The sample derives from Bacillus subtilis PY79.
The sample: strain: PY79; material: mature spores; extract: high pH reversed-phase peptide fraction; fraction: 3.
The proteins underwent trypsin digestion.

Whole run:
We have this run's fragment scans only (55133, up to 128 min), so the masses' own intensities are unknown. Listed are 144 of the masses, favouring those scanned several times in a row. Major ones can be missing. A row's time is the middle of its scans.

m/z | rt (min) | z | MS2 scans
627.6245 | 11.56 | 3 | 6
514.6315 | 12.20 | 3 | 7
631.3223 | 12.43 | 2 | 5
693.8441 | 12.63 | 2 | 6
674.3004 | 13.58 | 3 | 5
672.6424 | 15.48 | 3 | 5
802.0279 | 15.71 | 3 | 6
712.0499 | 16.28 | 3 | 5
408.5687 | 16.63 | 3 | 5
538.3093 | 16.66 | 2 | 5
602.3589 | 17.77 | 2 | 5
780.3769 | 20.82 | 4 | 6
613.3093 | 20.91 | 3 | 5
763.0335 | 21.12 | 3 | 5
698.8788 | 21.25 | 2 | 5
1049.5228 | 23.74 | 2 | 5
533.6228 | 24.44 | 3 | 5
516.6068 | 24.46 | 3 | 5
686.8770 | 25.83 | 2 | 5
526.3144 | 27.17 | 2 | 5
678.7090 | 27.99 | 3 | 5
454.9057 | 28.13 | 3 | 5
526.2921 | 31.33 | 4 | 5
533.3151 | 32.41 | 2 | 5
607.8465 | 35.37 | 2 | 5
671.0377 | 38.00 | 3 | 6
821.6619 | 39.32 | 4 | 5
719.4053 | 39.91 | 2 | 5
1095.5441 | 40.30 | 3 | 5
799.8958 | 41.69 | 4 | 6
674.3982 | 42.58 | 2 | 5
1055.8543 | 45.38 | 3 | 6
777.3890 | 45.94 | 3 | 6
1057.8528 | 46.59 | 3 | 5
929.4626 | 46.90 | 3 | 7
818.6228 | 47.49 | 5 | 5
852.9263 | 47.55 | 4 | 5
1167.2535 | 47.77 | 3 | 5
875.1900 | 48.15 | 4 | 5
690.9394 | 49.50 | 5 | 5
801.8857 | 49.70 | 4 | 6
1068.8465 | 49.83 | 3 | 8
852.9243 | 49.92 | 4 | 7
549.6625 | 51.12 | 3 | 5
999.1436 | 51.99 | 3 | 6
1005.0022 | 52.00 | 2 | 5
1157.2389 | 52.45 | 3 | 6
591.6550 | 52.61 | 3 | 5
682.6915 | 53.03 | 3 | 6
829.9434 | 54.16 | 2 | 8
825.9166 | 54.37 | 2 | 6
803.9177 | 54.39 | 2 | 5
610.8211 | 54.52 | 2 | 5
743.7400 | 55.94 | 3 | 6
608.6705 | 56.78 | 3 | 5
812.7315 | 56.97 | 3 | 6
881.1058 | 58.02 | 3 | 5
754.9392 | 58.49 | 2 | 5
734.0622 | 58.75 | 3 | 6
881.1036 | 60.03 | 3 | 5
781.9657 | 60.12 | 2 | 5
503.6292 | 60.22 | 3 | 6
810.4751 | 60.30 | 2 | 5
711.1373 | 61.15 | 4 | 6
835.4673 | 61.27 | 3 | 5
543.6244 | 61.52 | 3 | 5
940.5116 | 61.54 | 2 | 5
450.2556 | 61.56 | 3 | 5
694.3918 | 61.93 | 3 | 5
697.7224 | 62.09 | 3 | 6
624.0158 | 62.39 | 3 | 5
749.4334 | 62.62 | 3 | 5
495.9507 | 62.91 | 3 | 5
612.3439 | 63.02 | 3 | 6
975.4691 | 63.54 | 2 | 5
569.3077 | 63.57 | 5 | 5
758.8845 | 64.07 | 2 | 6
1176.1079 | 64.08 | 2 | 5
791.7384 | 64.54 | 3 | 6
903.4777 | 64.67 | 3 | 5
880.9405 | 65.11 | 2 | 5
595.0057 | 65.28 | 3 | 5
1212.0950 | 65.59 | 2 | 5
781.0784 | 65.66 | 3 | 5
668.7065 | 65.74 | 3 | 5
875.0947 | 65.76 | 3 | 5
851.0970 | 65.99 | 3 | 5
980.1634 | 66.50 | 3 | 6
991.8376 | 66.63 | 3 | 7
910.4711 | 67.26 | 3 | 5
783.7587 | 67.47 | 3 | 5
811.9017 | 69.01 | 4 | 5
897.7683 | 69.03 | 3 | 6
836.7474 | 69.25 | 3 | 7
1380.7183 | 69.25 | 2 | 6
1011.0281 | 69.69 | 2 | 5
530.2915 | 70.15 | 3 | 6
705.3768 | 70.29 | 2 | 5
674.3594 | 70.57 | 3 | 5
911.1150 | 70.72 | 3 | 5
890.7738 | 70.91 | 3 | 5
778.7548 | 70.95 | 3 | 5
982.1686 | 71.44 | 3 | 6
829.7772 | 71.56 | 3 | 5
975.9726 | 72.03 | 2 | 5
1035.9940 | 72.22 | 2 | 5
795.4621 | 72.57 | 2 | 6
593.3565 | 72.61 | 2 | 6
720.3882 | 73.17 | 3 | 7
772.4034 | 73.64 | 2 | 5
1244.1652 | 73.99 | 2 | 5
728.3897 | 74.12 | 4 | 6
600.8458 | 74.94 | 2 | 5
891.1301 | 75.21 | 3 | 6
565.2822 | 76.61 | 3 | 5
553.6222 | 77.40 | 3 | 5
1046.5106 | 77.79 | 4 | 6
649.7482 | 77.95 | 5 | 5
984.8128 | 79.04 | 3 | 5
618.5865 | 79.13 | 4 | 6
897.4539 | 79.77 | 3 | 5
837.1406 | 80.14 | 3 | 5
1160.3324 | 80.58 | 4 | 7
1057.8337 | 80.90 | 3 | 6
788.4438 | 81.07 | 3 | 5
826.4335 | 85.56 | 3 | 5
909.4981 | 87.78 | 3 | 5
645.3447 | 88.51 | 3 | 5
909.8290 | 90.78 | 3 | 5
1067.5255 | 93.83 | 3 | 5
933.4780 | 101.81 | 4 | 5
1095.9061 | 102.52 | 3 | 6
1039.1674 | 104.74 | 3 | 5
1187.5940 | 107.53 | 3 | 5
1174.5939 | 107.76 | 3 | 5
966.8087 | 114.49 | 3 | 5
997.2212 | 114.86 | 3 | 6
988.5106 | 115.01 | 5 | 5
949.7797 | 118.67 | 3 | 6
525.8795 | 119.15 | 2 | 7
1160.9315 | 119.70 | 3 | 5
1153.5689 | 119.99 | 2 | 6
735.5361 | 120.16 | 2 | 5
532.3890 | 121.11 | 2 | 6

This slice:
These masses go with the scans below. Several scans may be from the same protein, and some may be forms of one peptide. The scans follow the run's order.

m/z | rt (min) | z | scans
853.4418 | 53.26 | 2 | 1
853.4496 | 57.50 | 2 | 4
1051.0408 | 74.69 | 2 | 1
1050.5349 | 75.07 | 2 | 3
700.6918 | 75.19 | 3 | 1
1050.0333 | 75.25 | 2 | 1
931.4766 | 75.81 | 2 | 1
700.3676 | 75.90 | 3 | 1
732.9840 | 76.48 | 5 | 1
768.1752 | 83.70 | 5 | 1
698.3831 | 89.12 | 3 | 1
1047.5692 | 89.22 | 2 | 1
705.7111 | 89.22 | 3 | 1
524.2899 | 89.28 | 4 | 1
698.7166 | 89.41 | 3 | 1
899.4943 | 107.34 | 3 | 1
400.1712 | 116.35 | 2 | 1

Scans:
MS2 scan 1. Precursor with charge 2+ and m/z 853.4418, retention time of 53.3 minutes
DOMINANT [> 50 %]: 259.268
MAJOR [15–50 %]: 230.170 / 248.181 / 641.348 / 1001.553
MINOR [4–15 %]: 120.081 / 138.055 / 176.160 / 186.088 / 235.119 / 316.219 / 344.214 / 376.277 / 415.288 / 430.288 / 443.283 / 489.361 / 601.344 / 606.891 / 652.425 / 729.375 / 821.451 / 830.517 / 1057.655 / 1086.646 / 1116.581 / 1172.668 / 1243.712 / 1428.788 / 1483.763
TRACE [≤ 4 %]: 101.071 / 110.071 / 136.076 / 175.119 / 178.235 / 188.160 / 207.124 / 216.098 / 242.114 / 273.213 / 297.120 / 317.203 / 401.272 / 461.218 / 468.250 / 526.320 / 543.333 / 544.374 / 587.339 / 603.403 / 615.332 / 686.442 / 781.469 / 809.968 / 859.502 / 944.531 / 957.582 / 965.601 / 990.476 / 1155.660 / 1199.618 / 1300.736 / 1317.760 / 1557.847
Marked peaks:
ion	m/z
immonium Y	136.076
intact tag	230.170
a1	316.219
b1	344.214
y1	376.277
a2	415.288
b2	443.283
y2	489.361
b3-CH4SO	526.320
b4-CH4SO	641.348
y3	652.425
y4	781.469
p-CH4SO^2	821.451
y5	944.531
b7-CH4SO	990.476
y6	1001.553
y7	1116.581
y8-CH4SO	1199.618
Suggested sequence: (tmt)-NVM(ox)DGYEYLK(tmt), fairly high
From: Carboxylesterase (est, O32232)

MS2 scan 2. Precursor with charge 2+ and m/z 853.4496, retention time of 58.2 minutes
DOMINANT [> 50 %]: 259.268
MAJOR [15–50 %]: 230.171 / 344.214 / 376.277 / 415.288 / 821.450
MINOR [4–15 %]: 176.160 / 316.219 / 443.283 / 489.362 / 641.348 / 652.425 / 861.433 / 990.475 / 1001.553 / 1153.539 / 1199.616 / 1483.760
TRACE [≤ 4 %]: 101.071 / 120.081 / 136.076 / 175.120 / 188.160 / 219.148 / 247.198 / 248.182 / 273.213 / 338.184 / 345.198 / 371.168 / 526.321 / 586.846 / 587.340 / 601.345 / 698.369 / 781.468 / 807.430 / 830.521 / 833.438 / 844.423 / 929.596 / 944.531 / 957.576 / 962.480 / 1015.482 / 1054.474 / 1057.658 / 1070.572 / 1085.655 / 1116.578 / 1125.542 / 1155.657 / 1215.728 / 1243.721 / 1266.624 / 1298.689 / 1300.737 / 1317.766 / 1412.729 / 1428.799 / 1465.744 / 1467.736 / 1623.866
The same precursor as scan 1, but 5 min later. Recurring here: scan 1's b2, y1, y2, y3, y4, y5, y6 and y7.
Marked peaks:
ion	m/z
immonium Y	136.076
intact tag	230.171
a1	316.219
b1	344.214
y1	376.277
a2	415.288
b2	443.283
y2	489.362
b3-CH4SO	526.321
b4-CH4SO	641.348
y3	652.425
b5-CH4SO	698.369
y4	781.468
p-CH4SO^2	821.450
b6-CH4SO	861.433
y5	944.531
b7-CH4SO	990.475
y6	1001.553
b7	1054.474
y7	1116.578
b8-CH4SO	1153.539
y8-CH4SO	1199.616
b9-CH4SO	1266.624
y9-CH4SO	1298.689
Suggested sequence: (tmt)-NVM(ox)DGYEYLK(tmt), high
From: Carboxylesterase (est, O32232)

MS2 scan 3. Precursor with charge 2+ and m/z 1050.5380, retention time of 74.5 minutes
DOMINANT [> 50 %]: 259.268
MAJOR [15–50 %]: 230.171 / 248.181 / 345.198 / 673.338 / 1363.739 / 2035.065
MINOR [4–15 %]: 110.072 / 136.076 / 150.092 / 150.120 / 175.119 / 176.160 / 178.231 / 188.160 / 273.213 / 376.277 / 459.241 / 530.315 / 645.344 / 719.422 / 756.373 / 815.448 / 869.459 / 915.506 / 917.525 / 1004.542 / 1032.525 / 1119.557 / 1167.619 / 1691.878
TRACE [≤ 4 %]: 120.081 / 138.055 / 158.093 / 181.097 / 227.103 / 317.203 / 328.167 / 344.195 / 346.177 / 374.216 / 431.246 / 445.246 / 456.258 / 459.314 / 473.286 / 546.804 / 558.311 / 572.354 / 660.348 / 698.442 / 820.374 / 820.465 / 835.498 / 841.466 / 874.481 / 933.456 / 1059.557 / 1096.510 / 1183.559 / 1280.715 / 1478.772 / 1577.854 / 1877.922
Marked peaks:
ion	m/z
immonium F	120.081
immonium Y	136.076
y1-NH3	158.093
y1	175.119
intact tag	230.171
a1	317.203
int PTF-H2O	328.167
b1	345.198
int PTF	346.177
y3	374.216
a2	431.246
int PTFV	445.246
y4-NH3	456.258
b2	459.241
y4	473.286
a3	530.315
b3	558.311
y5	572.354
a4	645.344
b4	673.338
y6	719.422
b5-CH4SO	756.373
b5	820.374
y7	820.465
b6-CH4SO	869.459
y8	917.525
b6	933.456
b7-CH4SO	1032.525
b7	1096.510
b8-CH4SO	1119.557
y10	1167.619
b8	1183.559
y11	1280.715
y12-CH4SO	1363.739
y13-CH4SO	1478.772
y15-CH4SO	1691.878
Suggested sequence: (tmt)-N(deam)NVDM(ox)IYSPTFVVQAR, high
From: Carboxylesterase (est, O32232)

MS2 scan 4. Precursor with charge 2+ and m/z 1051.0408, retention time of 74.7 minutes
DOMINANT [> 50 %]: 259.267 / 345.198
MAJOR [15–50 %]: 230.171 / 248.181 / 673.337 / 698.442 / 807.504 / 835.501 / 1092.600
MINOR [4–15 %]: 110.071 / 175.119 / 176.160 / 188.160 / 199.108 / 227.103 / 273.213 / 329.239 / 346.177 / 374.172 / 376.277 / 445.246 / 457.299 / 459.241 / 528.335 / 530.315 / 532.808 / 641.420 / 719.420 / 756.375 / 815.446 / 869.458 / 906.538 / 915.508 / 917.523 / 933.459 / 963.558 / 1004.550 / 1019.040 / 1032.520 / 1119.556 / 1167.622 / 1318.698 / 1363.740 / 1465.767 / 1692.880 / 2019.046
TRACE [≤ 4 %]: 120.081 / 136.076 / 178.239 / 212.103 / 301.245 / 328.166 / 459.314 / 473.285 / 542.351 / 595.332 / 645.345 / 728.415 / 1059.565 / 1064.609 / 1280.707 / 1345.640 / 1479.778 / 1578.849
Marked peaks:
ion	m/z
immonium F	120.081
immonium Y	136.076
y1	175.119
intact tag	230.171
int PTF-H2O	328.166
b1	345.198
int PTF	346.177
int PTFV	445.246
b2	459.241
y4	473.285
a3	530.315
a4	645.345
b4	673.337
y6	719.420
b5-CH4SO	756.375
b6-CH4SO	869.458
y8	917.523
b6	933.459
y9	1004.550
b7-CH4SO	1032.520
b8-CH4SO	1119.556
y10	1167.622
y11	1280.707
y12-CH4SO	1363.740
Suggested sequence: (tmt)-N(deam)NVDM(ox)IYSPTFVVQAR via the M+1 peak, medium
From: Carboxylesterase (est, O32232), if the peptide is right

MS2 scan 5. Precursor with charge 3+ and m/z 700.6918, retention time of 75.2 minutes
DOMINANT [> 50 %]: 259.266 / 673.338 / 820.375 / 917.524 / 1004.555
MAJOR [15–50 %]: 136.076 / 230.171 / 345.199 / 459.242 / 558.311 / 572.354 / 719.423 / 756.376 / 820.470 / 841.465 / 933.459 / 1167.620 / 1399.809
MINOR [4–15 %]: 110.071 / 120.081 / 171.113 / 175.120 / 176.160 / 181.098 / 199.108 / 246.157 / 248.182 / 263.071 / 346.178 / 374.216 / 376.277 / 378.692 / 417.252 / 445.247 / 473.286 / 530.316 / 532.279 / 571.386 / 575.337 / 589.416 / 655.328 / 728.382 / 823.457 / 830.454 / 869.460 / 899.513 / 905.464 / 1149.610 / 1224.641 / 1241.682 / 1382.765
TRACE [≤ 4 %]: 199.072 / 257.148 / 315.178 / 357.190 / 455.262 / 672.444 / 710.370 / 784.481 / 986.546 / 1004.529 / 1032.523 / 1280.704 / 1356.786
Same neutral mass as scan 3, at another charge. The peaks in common include scan 3's y3, y4, y5, y6, y7, y8, y10 and y11.
Marked peaks:
ion	m/z
immonium F	120.081
immonium Y	136.076
int PT-CO	171.113
y1	175.120
int PT-H2O	181.098
int PT	199.108
intact tag	230.171
y2	246.157
int DM(ox)	263.071
b1	345.199
int PTF	346.178
y3-NH3	357.190
y3	374.216
int PTFV	445.247
b2	459.242
y4	473.286
a3	530.316
b3	558.311
y5	572.354
b4-H2O	655.328
b4	673.338
y6	719.423
b5-CH4SO	756.376
b5	820.375
y7	820.470
b6-CH4SO	869.460
y8-H2O	899.513
a6	905.464
y8	917.524
b6	933.459
y9-H2O	986.546
y9	1004.555
b7-CH4SO	1032.523
y10-H2O	1149.610
y10	1167.620
y11	1280.704
Suggested sequence: (tmt)-N(deam)NVDM(ox)IYSPTFVVQAR, fairly high
From: Carboxylesterase (est, O32232)

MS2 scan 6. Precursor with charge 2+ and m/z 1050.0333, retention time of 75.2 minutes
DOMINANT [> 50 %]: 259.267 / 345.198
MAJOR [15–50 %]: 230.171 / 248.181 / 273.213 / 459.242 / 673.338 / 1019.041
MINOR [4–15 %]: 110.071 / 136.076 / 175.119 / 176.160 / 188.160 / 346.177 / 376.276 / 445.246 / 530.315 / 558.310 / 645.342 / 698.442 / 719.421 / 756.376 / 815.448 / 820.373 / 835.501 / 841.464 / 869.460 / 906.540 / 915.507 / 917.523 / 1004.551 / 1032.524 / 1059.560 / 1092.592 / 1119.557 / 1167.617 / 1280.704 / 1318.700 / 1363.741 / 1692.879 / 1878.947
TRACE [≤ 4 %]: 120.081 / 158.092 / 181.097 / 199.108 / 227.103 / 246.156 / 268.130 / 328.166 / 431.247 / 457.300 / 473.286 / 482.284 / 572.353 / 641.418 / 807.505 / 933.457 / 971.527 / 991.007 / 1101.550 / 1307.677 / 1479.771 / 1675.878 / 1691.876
Compared with scan 5, the neutral mass is about 1.00 Da lighter. Recurring here: scan 5's y2, y4, y5, y6, y8, y9, y10 and y11.
Marked peaks:
ion	m/z
immonium F	120.081
immonium Y	136.076
y1-NH3	158.092
y1	175.119
intact tag	230.171
y2	246.156
y4	473.286
y5	572.353
y6	719.421
y8	917.523
y9	1004.551
y10	1167.617
y11	1280.704
y12-CH4SO	1363.741
y15-CH4SO	1691.876
Suggested sequence: (tmt)-NNVDM(ox)IYSPTFVVQAR, fairly high
From: Carboxylesterase (est, O32232)

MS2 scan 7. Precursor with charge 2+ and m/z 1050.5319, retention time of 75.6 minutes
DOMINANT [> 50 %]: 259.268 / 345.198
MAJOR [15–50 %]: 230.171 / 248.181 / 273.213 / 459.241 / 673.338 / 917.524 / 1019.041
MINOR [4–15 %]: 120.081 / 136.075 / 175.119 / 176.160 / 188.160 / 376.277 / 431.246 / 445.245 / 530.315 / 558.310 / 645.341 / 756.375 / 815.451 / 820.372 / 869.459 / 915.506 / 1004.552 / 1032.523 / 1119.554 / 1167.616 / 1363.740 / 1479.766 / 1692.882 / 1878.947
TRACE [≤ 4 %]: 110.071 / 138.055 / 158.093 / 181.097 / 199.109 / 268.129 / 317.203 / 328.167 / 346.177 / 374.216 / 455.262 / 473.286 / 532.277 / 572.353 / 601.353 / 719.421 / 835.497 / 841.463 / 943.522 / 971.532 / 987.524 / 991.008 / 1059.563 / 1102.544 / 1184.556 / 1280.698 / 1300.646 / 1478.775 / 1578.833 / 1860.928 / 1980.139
The same neutral mass as scan 5, at another charge and at about the same time. Shared peaks include that scan's y3, y4, y5, y6, y8, y9, y10 and y11.
Marked peaks:
ion	m/z
immonium F	120.081
immonium Y	136.075
y1-NH3	158.093
y1	175.119
intact tag	230.171
a1	317.203
int PTF-H2O	328.167
b1	345.198
int PTF	346.177
y3	374.216
a2	431.246
int PTFV	445.245
b2	459.241
y4	473.286
a3	530.315
b3	558.310
y5	572.353
a4	645.341
b4	673.338
y6	719.421
b5-CH4SO	756.375
b5	820.372
b6-CH4SO	869.459
y8	917.524
y9-NH3	987.524
y9	1004.552
b7-CH4SO	1032.523
b8-CH4SO	1119.554
y10	1167.616
y11	1280.698
y12-CH4SO	1363.740
y13-CH4SO	1478.775
Suggested sequence: (tmt)-N(deam)NVDM(ox)IYSPTFVVQAR, high
From: Carboxylesterase (est, O32232)

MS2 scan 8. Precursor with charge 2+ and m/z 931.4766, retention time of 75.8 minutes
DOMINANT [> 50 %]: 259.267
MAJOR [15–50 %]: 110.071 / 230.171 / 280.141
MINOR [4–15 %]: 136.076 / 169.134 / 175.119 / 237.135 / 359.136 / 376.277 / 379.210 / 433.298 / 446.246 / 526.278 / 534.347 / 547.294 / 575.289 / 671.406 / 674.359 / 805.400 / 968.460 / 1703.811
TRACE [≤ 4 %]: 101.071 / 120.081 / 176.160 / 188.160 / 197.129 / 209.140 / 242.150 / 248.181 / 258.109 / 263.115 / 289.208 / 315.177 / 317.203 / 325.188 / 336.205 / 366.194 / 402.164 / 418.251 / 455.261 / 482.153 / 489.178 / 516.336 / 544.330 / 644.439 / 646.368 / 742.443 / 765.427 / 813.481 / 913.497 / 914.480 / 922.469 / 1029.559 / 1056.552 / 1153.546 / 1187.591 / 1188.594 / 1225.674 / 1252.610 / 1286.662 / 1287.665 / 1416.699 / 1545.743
Marked peaks:
ion	m/z
immonium Q	101.071
immonium Y	136.076
y1	175.119
intact tag	230.171
a1	289.208
b1	317.203
a2	418.251
b2	446.246
a3	547.294
b3	575.289
b4	674.359
y7	765.427
b5	805.400
p-NH3^2	922.469
b6	968.460
y9	1056.552
b8	1153.546
y10	1187.591
y10+i	1188.594
b9	1252.610
y11	1286.662
y11+i	1287.665
Suggested sequence: (tmt)-SEEVMYQGVLSYAR via the M+1 peak, high
From: Carboxylesterase (est, O32232)

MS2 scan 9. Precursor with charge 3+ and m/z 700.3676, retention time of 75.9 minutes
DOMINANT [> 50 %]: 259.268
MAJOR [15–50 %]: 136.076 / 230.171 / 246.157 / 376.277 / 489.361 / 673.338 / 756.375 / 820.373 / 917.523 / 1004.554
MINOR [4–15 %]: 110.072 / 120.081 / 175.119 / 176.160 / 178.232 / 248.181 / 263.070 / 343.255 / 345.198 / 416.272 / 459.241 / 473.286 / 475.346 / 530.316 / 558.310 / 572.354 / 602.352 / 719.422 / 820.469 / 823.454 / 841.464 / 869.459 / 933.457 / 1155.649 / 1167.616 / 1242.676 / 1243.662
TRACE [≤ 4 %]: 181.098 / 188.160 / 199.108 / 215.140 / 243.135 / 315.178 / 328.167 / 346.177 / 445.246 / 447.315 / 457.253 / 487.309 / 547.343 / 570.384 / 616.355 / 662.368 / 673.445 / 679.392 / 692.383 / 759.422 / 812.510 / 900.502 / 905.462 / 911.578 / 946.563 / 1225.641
Same neutral mass as scan 6, at another charge. Recurring here: that scan's y1, y2, y4, y5, y6, y8, y9 and y10.
Marked peaks:
ion	m/z
immonium F	120.081
immonium Y	136.076
y1	175.119
intact tag	230.171
y2	246.157
int PTF-H2O	328.167
int PTF	346.177
int PTFV	445.246
y4	473.286
y5	572.354
y6	719.422
y7	820.469
y8-NH3	900.502
y8	917.523
y9	1004.554
y10	1167.616
Suggested sequence: (tmt)-NNVDM(ox)IYSPTFVVQAR, high
From: Carboxylesterase (est, O32232)

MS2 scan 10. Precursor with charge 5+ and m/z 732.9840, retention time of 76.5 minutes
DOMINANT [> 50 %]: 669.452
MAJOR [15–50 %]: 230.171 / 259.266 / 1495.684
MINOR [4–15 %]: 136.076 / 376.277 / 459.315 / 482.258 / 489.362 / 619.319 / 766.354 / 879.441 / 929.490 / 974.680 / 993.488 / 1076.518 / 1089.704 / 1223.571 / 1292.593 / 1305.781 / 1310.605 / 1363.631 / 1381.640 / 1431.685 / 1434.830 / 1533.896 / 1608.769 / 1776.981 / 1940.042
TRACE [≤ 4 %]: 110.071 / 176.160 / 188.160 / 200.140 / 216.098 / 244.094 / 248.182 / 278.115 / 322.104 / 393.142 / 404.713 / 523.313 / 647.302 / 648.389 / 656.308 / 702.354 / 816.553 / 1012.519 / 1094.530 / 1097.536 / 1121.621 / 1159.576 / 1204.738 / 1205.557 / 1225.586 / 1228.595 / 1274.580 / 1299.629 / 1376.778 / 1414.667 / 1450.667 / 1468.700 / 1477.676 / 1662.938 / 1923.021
Marked peaks:
ion	m/z
immonium H	110.071
immonium Y	136.076
int NT	216.098
intact tag	230.171
int NE	244.094
int YN	278.115
y1	376.277
b2	482.258
y2	489.362
b3	619.319
b4-CH4SO	702.354
b4	766.354
b5	879.441
y4	974.680
b6	993.488
b7-H2O	1076.518
y5	1089.704
b7	1094.530
b8-CH4SO	1159.576
y6	1204.738
b8-H2O	1205.557
b8	1223.571
b9-H2O	1292.593
y7	1305.781
b9	1310.605
b10-H2O	1363.631
b10	1381.640
b11-CH4SO	1431.685
y8	1434.830
b11-H2O	1477.676
b11	1495.684
y9	1533.896
b12	1608.769
y10	1662.938
y11	1776.981
y12-NH3	1923.021
y12	1940.042
Suggested sequence: (tmt)-HDHM(ox)INTESANIIYNEVETDDK(tmt)QLK(tmt), high
From: Carboxylesterase (est, O32232)

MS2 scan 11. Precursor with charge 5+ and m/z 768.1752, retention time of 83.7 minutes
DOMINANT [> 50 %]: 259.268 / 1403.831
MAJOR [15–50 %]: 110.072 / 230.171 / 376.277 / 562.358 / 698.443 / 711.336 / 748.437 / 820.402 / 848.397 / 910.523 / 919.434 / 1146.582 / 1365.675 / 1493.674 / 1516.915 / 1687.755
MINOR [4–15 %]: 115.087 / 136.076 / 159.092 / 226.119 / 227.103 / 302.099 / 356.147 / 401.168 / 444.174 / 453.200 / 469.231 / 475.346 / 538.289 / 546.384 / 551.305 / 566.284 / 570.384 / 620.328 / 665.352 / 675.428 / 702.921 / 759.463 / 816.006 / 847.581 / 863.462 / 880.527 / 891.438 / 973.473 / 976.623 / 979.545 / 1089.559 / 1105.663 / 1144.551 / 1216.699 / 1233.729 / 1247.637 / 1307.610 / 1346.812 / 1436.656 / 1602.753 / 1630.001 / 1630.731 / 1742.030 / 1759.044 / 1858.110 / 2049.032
Marked peaks:
ion	m/z
immonium H	110.072
immonium Y	136.076
immonium W	159.092
int PQ	226.119
int PE	227.103
intact tag	230.171
int PEE	356.147
y1	376.277
int PPEE	453.200
int PEEL	469.231
b3	551.305
y2	562.358
int PPEEL	566.284
int PPEELV	665.352
b4	711.336
y3	748.437
a5	820.402
b5	848.397
y4	863.462
a6	891.438
b6	919.434
y6	1089.559
b8	1144.551
y7	1146.582
y8	1247.637
b9	1307.610
b10	1436.656
b11	1493.674
b12	1630.731
b13	1687.755
y15	2049.032
Suggested sequence: (tmt)-GYTC(cam)HAPQYEGHGVPPEELVHTGPEDWWK(tmt) via the M+2 peak, high
From: Carboxylesterase (est, O32232)

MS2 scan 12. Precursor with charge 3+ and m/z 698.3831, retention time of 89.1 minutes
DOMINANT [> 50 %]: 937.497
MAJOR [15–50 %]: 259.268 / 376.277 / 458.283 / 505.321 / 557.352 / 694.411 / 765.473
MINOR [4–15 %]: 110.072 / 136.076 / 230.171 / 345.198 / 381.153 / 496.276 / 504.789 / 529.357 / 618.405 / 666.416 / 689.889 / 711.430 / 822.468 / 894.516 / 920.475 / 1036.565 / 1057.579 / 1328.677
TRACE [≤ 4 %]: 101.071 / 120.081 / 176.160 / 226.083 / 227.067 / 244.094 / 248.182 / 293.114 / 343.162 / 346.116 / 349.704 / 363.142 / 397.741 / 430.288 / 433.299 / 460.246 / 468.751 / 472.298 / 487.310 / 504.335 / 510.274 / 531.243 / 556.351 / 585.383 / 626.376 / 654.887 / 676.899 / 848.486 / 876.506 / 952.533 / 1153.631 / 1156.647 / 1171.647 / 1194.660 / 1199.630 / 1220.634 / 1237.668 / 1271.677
Marked peaks:
ion	m/z
immonium Q	101.071
immonium H	110.072
immonium F	120.081
immonium Y	136.076
intact tag	230.171
int QD	244.094
int YE	293.114
int QDV	343.162
b1	345.198
y1	376.277
int HQD	381.153
a2	430.288
b2	458.283
b6-H2O^2	460.246
y2-H2O	487.310
y2	505.321
b7-NH3^2	510.274
a3	529.357
b3	557.352
y3	618.405
a4	666.416
b4	694.411
y4	765.473
b5	822.468
y5-H2O	876.506
y5	894.516
b6-NH3	920.475
b6	937.497
b7	1036.565
y6	1057.579
y7	1156.647
b8	1199.630
y8	1271.677
b9	1328.677
Suggested sequence: (tmt)-DLVHQDVYEFLEK(tmt), high
From: Carboxylesterase (est, O32232)

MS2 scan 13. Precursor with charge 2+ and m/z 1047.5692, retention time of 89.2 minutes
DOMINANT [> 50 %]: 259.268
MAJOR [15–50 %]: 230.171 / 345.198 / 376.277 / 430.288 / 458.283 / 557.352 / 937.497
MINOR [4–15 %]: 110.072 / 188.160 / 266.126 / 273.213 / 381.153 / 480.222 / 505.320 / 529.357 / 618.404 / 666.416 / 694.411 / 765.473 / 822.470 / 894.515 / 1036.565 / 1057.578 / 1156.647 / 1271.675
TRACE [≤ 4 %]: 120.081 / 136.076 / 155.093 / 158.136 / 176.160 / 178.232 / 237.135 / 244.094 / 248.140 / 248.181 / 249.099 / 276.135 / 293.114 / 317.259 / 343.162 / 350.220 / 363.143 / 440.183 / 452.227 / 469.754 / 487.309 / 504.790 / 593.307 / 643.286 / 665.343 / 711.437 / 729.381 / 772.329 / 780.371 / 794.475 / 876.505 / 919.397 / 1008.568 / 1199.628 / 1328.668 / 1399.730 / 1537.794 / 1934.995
Marked peaks:
ion	m/z
immonium H	110.072
immonium F	120.081
immonium Y	136.076
intact tag	230.171
int VH	237.135
int QD	244.094
int HQ	266.126
int YE	293.114
int QDV	343.162
b1	345.198
int LVH	350.220
y1	376.277
int HQD	381.153
a2	430.288
int YEF	440.183
b2	458.283
int VHQD	480.222
y2-H2O	487.309
y2	505.320
a3	529.357
b3	557.352
y3	618.404
a4	666.416
b4	694.411
y4	765.473
a5	794.475
b5	822.470
y5-H2O	876.505
y5	894.515
b6	937.497
a7	1008.568
b7	1036.565
y6	1057.578
y7	1156.647
b8	1199.628
y8	1271.675
b9	1328.668
y9	1399.730
Suggested sequence: (tmt)-DLVHQDVYEFLEK(tmt) via the M+1 peak, high
From: Carboxylesterase (est, O32232)

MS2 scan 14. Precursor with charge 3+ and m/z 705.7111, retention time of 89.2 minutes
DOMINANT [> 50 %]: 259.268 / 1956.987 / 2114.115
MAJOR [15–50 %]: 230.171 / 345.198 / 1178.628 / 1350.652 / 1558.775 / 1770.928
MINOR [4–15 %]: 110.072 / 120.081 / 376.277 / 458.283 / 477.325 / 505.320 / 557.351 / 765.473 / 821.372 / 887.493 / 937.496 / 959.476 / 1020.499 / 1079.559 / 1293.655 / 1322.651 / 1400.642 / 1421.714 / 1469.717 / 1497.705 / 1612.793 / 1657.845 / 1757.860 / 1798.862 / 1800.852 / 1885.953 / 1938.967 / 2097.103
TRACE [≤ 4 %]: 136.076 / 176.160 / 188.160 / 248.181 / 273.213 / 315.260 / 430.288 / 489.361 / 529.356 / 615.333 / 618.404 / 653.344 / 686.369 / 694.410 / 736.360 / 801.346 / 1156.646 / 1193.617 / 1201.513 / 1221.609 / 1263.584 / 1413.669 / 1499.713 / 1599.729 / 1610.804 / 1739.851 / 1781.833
Relative to scan 12, this peptide measures about 21.98 Da heavier. Recurring here: scan 12's b2, b3, b4, y1, y2, y3, y4 and y7. Shifted by that mass: that scan's b6 to 959.476, b8 to 1221.609, b9 to 1350.652, y8 to 1293.655.
Marked peaks:
ion	m/z
immonium H	110.072
immonium F	120.081
immonium Y	136.076
intact tag	230.171
b1	345.198
y1	376.277
a2	430.288
b2	458.283
y2	505.320
a3	529.356
b3	557.351
y3	618.404
b4	694.410
y4	765.473
b6	959.476
y7	1156.646
a8	1193.617
b8	1221.609
y8	1293.655
a9	1322.651
b9	1350.652
y9	1421.714
y10	1558.775
b11	1610.804
y11	1657.845
b12	1739.851
y12	1770.928
Suggested sequence: (tmt)-DLVHQDVYEFLEK(tmt) with a sodium ion in place of a proton (+21.982 Da); the site is not settled, fairly high
From: Carboxylesterase (est, O32232)

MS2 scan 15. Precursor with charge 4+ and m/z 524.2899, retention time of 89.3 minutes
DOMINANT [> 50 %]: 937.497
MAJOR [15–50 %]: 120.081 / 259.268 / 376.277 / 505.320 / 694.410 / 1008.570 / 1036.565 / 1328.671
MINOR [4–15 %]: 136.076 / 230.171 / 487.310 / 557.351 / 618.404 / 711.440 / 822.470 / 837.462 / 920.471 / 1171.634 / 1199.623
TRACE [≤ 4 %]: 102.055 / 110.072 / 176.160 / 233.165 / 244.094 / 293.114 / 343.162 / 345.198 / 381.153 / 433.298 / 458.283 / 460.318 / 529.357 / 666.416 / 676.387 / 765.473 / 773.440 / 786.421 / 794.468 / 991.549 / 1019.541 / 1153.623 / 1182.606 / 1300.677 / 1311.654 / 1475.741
Marked peaks:
ion	m/z
immonium E	102.055
immonium H	110.072
immonium F	120.081
immonium Y	136.076
intact tag	230.171
int QD	244.094
int YE	293.114
int QDV	343.162
b1	345.198
y1	376.277
int HQD	381.153
b2	458.283
y2-H2O	487.310
y2	505.320
a3	529.357
b3	557.351
y3	618.404
a4	666.416
b4	694.410
y4	765.473
b5	822.470
b6-NH3	920.471
b6	937.497
a7	1008.570
b7-NH3	1019.541
b7	1036.565
a8	1171.634
b8-NH3	1182.606
b8	1199.623
a9	1300.677
b9-NH3	1311.654
b9	1328.671
b10	1475.741
Suggested sequence: (tmt)-DLVHQDVYEFLEK(tmt) via the M+1 peak, high
From: Carboxylesterase (est, O32232)

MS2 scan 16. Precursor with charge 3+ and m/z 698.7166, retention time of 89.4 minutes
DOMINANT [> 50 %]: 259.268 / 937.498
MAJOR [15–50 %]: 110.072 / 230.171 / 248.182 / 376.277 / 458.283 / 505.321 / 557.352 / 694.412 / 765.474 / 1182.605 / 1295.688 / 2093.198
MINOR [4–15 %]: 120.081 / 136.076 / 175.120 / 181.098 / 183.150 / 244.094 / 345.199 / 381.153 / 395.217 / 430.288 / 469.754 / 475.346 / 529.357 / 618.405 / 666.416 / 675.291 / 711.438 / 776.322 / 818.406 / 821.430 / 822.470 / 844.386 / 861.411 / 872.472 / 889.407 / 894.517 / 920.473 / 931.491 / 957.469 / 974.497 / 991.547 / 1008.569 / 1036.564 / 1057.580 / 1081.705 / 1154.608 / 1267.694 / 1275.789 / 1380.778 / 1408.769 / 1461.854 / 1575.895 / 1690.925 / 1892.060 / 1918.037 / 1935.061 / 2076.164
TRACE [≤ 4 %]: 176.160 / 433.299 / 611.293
Marked peaks:
ion	m/z
immonium H	110.072
immonium F	120.081
immonium Y	136.076
intact tag	230.171
int QD	244.094
b1	345.199
y1	376.277
int HQD	381.153
a2	430.288
b2	458.283
y2	505.321
a3	529.357
b3	557.352
y3	618.405
a4	666.416
b4	694.412
y4	765.474
b5	822.470
y5	894.517
b6-NH3	920.473
b6	937.498
a7	1008.569
b7	1036.564
y6	1057.580
b8-NH3	1182.605
Suggested sequence: (tmt)-DLVHQDVYEFLEK(tmt) via the M+1 peak, high
From: Carboxylesterase (est, O32232)

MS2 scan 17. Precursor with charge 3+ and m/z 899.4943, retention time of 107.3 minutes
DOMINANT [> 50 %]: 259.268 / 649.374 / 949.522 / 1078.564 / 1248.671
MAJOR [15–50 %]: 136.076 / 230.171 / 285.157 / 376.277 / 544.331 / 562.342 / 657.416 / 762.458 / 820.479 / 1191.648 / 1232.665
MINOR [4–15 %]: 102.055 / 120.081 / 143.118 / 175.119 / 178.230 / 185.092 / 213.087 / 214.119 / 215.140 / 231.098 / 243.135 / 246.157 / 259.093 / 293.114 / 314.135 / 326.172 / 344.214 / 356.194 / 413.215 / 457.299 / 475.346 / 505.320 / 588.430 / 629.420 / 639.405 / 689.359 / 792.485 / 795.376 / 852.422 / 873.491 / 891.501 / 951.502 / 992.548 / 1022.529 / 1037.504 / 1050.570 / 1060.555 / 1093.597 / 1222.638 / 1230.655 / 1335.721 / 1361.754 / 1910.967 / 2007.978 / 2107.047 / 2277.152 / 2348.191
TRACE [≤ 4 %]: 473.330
Marked peaks:
ion	m/z
immonium E	102.055
immonium Y	136.076
int ET-H2O	213.087
int EL-CO	215.140
intact tag	230.171
int ET	231.098
int EL	243.135
int EE	259.093
int YE	293.114
b1	344.214
y1	376.277
b2	457.299
y2	505.320
b3	544.331
y3	562.342
a4	629.420
b4-H2O	639.405
y4	649.374
b4	657.416
y5	762.458
a5	792.485
b5	820.479
y6-H2O	873.491
y6	891.501
b6	949.522
y7	992.548
a7	1050.570
b7-H2O	1060.555
b7	1078.564
y8	1093.597
b8	1191.648
y9	1222.638
b9-H2O	1230.655
b9	1248.671
y10	1335.721
b10	1361.754
Suggested sequence: (tmt)-NLSLYEELGILETTELSGEK(tmt), high
From: Zinc-specific metallo-regulatory protein (zur, P54479)

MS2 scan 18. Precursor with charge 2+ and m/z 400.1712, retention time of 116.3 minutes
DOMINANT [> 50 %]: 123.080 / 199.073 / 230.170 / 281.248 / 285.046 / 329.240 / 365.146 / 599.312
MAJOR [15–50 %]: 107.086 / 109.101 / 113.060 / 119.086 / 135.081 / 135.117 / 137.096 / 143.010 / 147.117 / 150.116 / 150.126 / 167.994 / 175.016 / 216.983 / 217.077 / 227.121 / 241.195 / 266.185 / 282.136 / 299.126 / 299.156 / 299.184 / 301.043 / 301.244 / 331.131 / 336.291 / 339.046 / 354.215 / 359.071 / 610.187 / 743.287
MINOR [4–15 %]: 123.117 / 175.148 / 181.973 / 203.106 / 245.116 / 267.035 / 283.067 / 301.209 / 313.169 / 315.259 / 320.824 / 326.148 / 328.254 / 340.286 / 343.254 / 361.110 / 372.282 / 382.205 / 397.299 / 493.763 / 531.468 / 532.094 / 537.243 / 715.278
Marked peaks: no assignments
Suggested sequence: unassigned

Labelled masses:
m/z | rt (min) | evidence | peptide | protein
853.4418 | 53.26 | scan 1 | (tmt)-NVM(ox)DGYEYLK(tmt) | est
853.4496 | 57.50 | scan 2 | (tmt)-NVM(ox)DGYEYLK(tmt) | est
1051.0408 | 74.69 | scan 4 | (tmt)-N(deam)NVDM(ox)IYSPTFVVQAR via the M+1 peak (uncertain) | est, if the peptide is right
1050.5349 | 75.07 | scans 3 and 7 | (tmt)-N(deam)NVDM(ox)IYSPTFVVQAR | est
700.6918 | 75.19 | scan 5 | (tmt)-N(deam)NVDM(ox)IYSPTFVVQAR | est
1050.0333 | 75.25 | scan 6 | (tmt)-NNVDM(ox)IYSPTFVVQAR | est
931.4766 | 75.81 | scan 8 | (tmt)-SEEVMYQGVLSYAR via the M+1 peak | est
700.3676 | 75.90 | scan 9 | (tmt)-NNVDM(ox)IYSPTFVVQAR | est
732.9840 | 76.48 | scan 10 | (tmt)-HDHM(ox)INTESANIIYNEVETDDK(tmt)QLK(tmt) | est
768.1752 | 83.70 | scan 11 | (tmt)-GYTC(cam)HAPQYEGHGVPPEELVHTGPEDWWK(tmt) via the M+2 peak | est
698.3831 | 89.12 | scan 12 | (tmt)-DLVHQDVYEFLEK(tmt) | est
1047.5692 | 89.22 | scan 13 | (tmt)-DLVHQDVYEFLEK(tmt) via the M+1 peak | est
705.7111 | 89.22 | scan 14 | (tmt)-DLVHQDVYEFLEK(tmt) + a sodium ion in place of a proton (+21.982 Da) (site open) | est
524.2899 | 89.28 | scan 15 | (tmt)-DLVHQDVYEFLEK(tmt) via the M+1 peak | est
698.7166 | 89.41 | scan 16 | (tmt)-DLVHQDVYEFLEK(tmt) via the M+1 peak | est
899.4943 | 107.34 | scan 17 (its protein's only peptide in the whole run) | (tmt)-NLSLYEELGILETTELSGEK(tmt) | zur (rests on one peptide)
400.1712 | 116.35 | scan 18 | no label | -

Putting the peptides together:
- Scans 1, 2, 3, 5, 6, 7, 8, 9, 10, 11, 12, 13, 14, 15 and 16: 6 peptides of Carboxylesterase (est, O32232). These scans cover residues 42-80, 122-135, 175-215 and 231-243 of its 246 residues. Scan 4 may belong here too.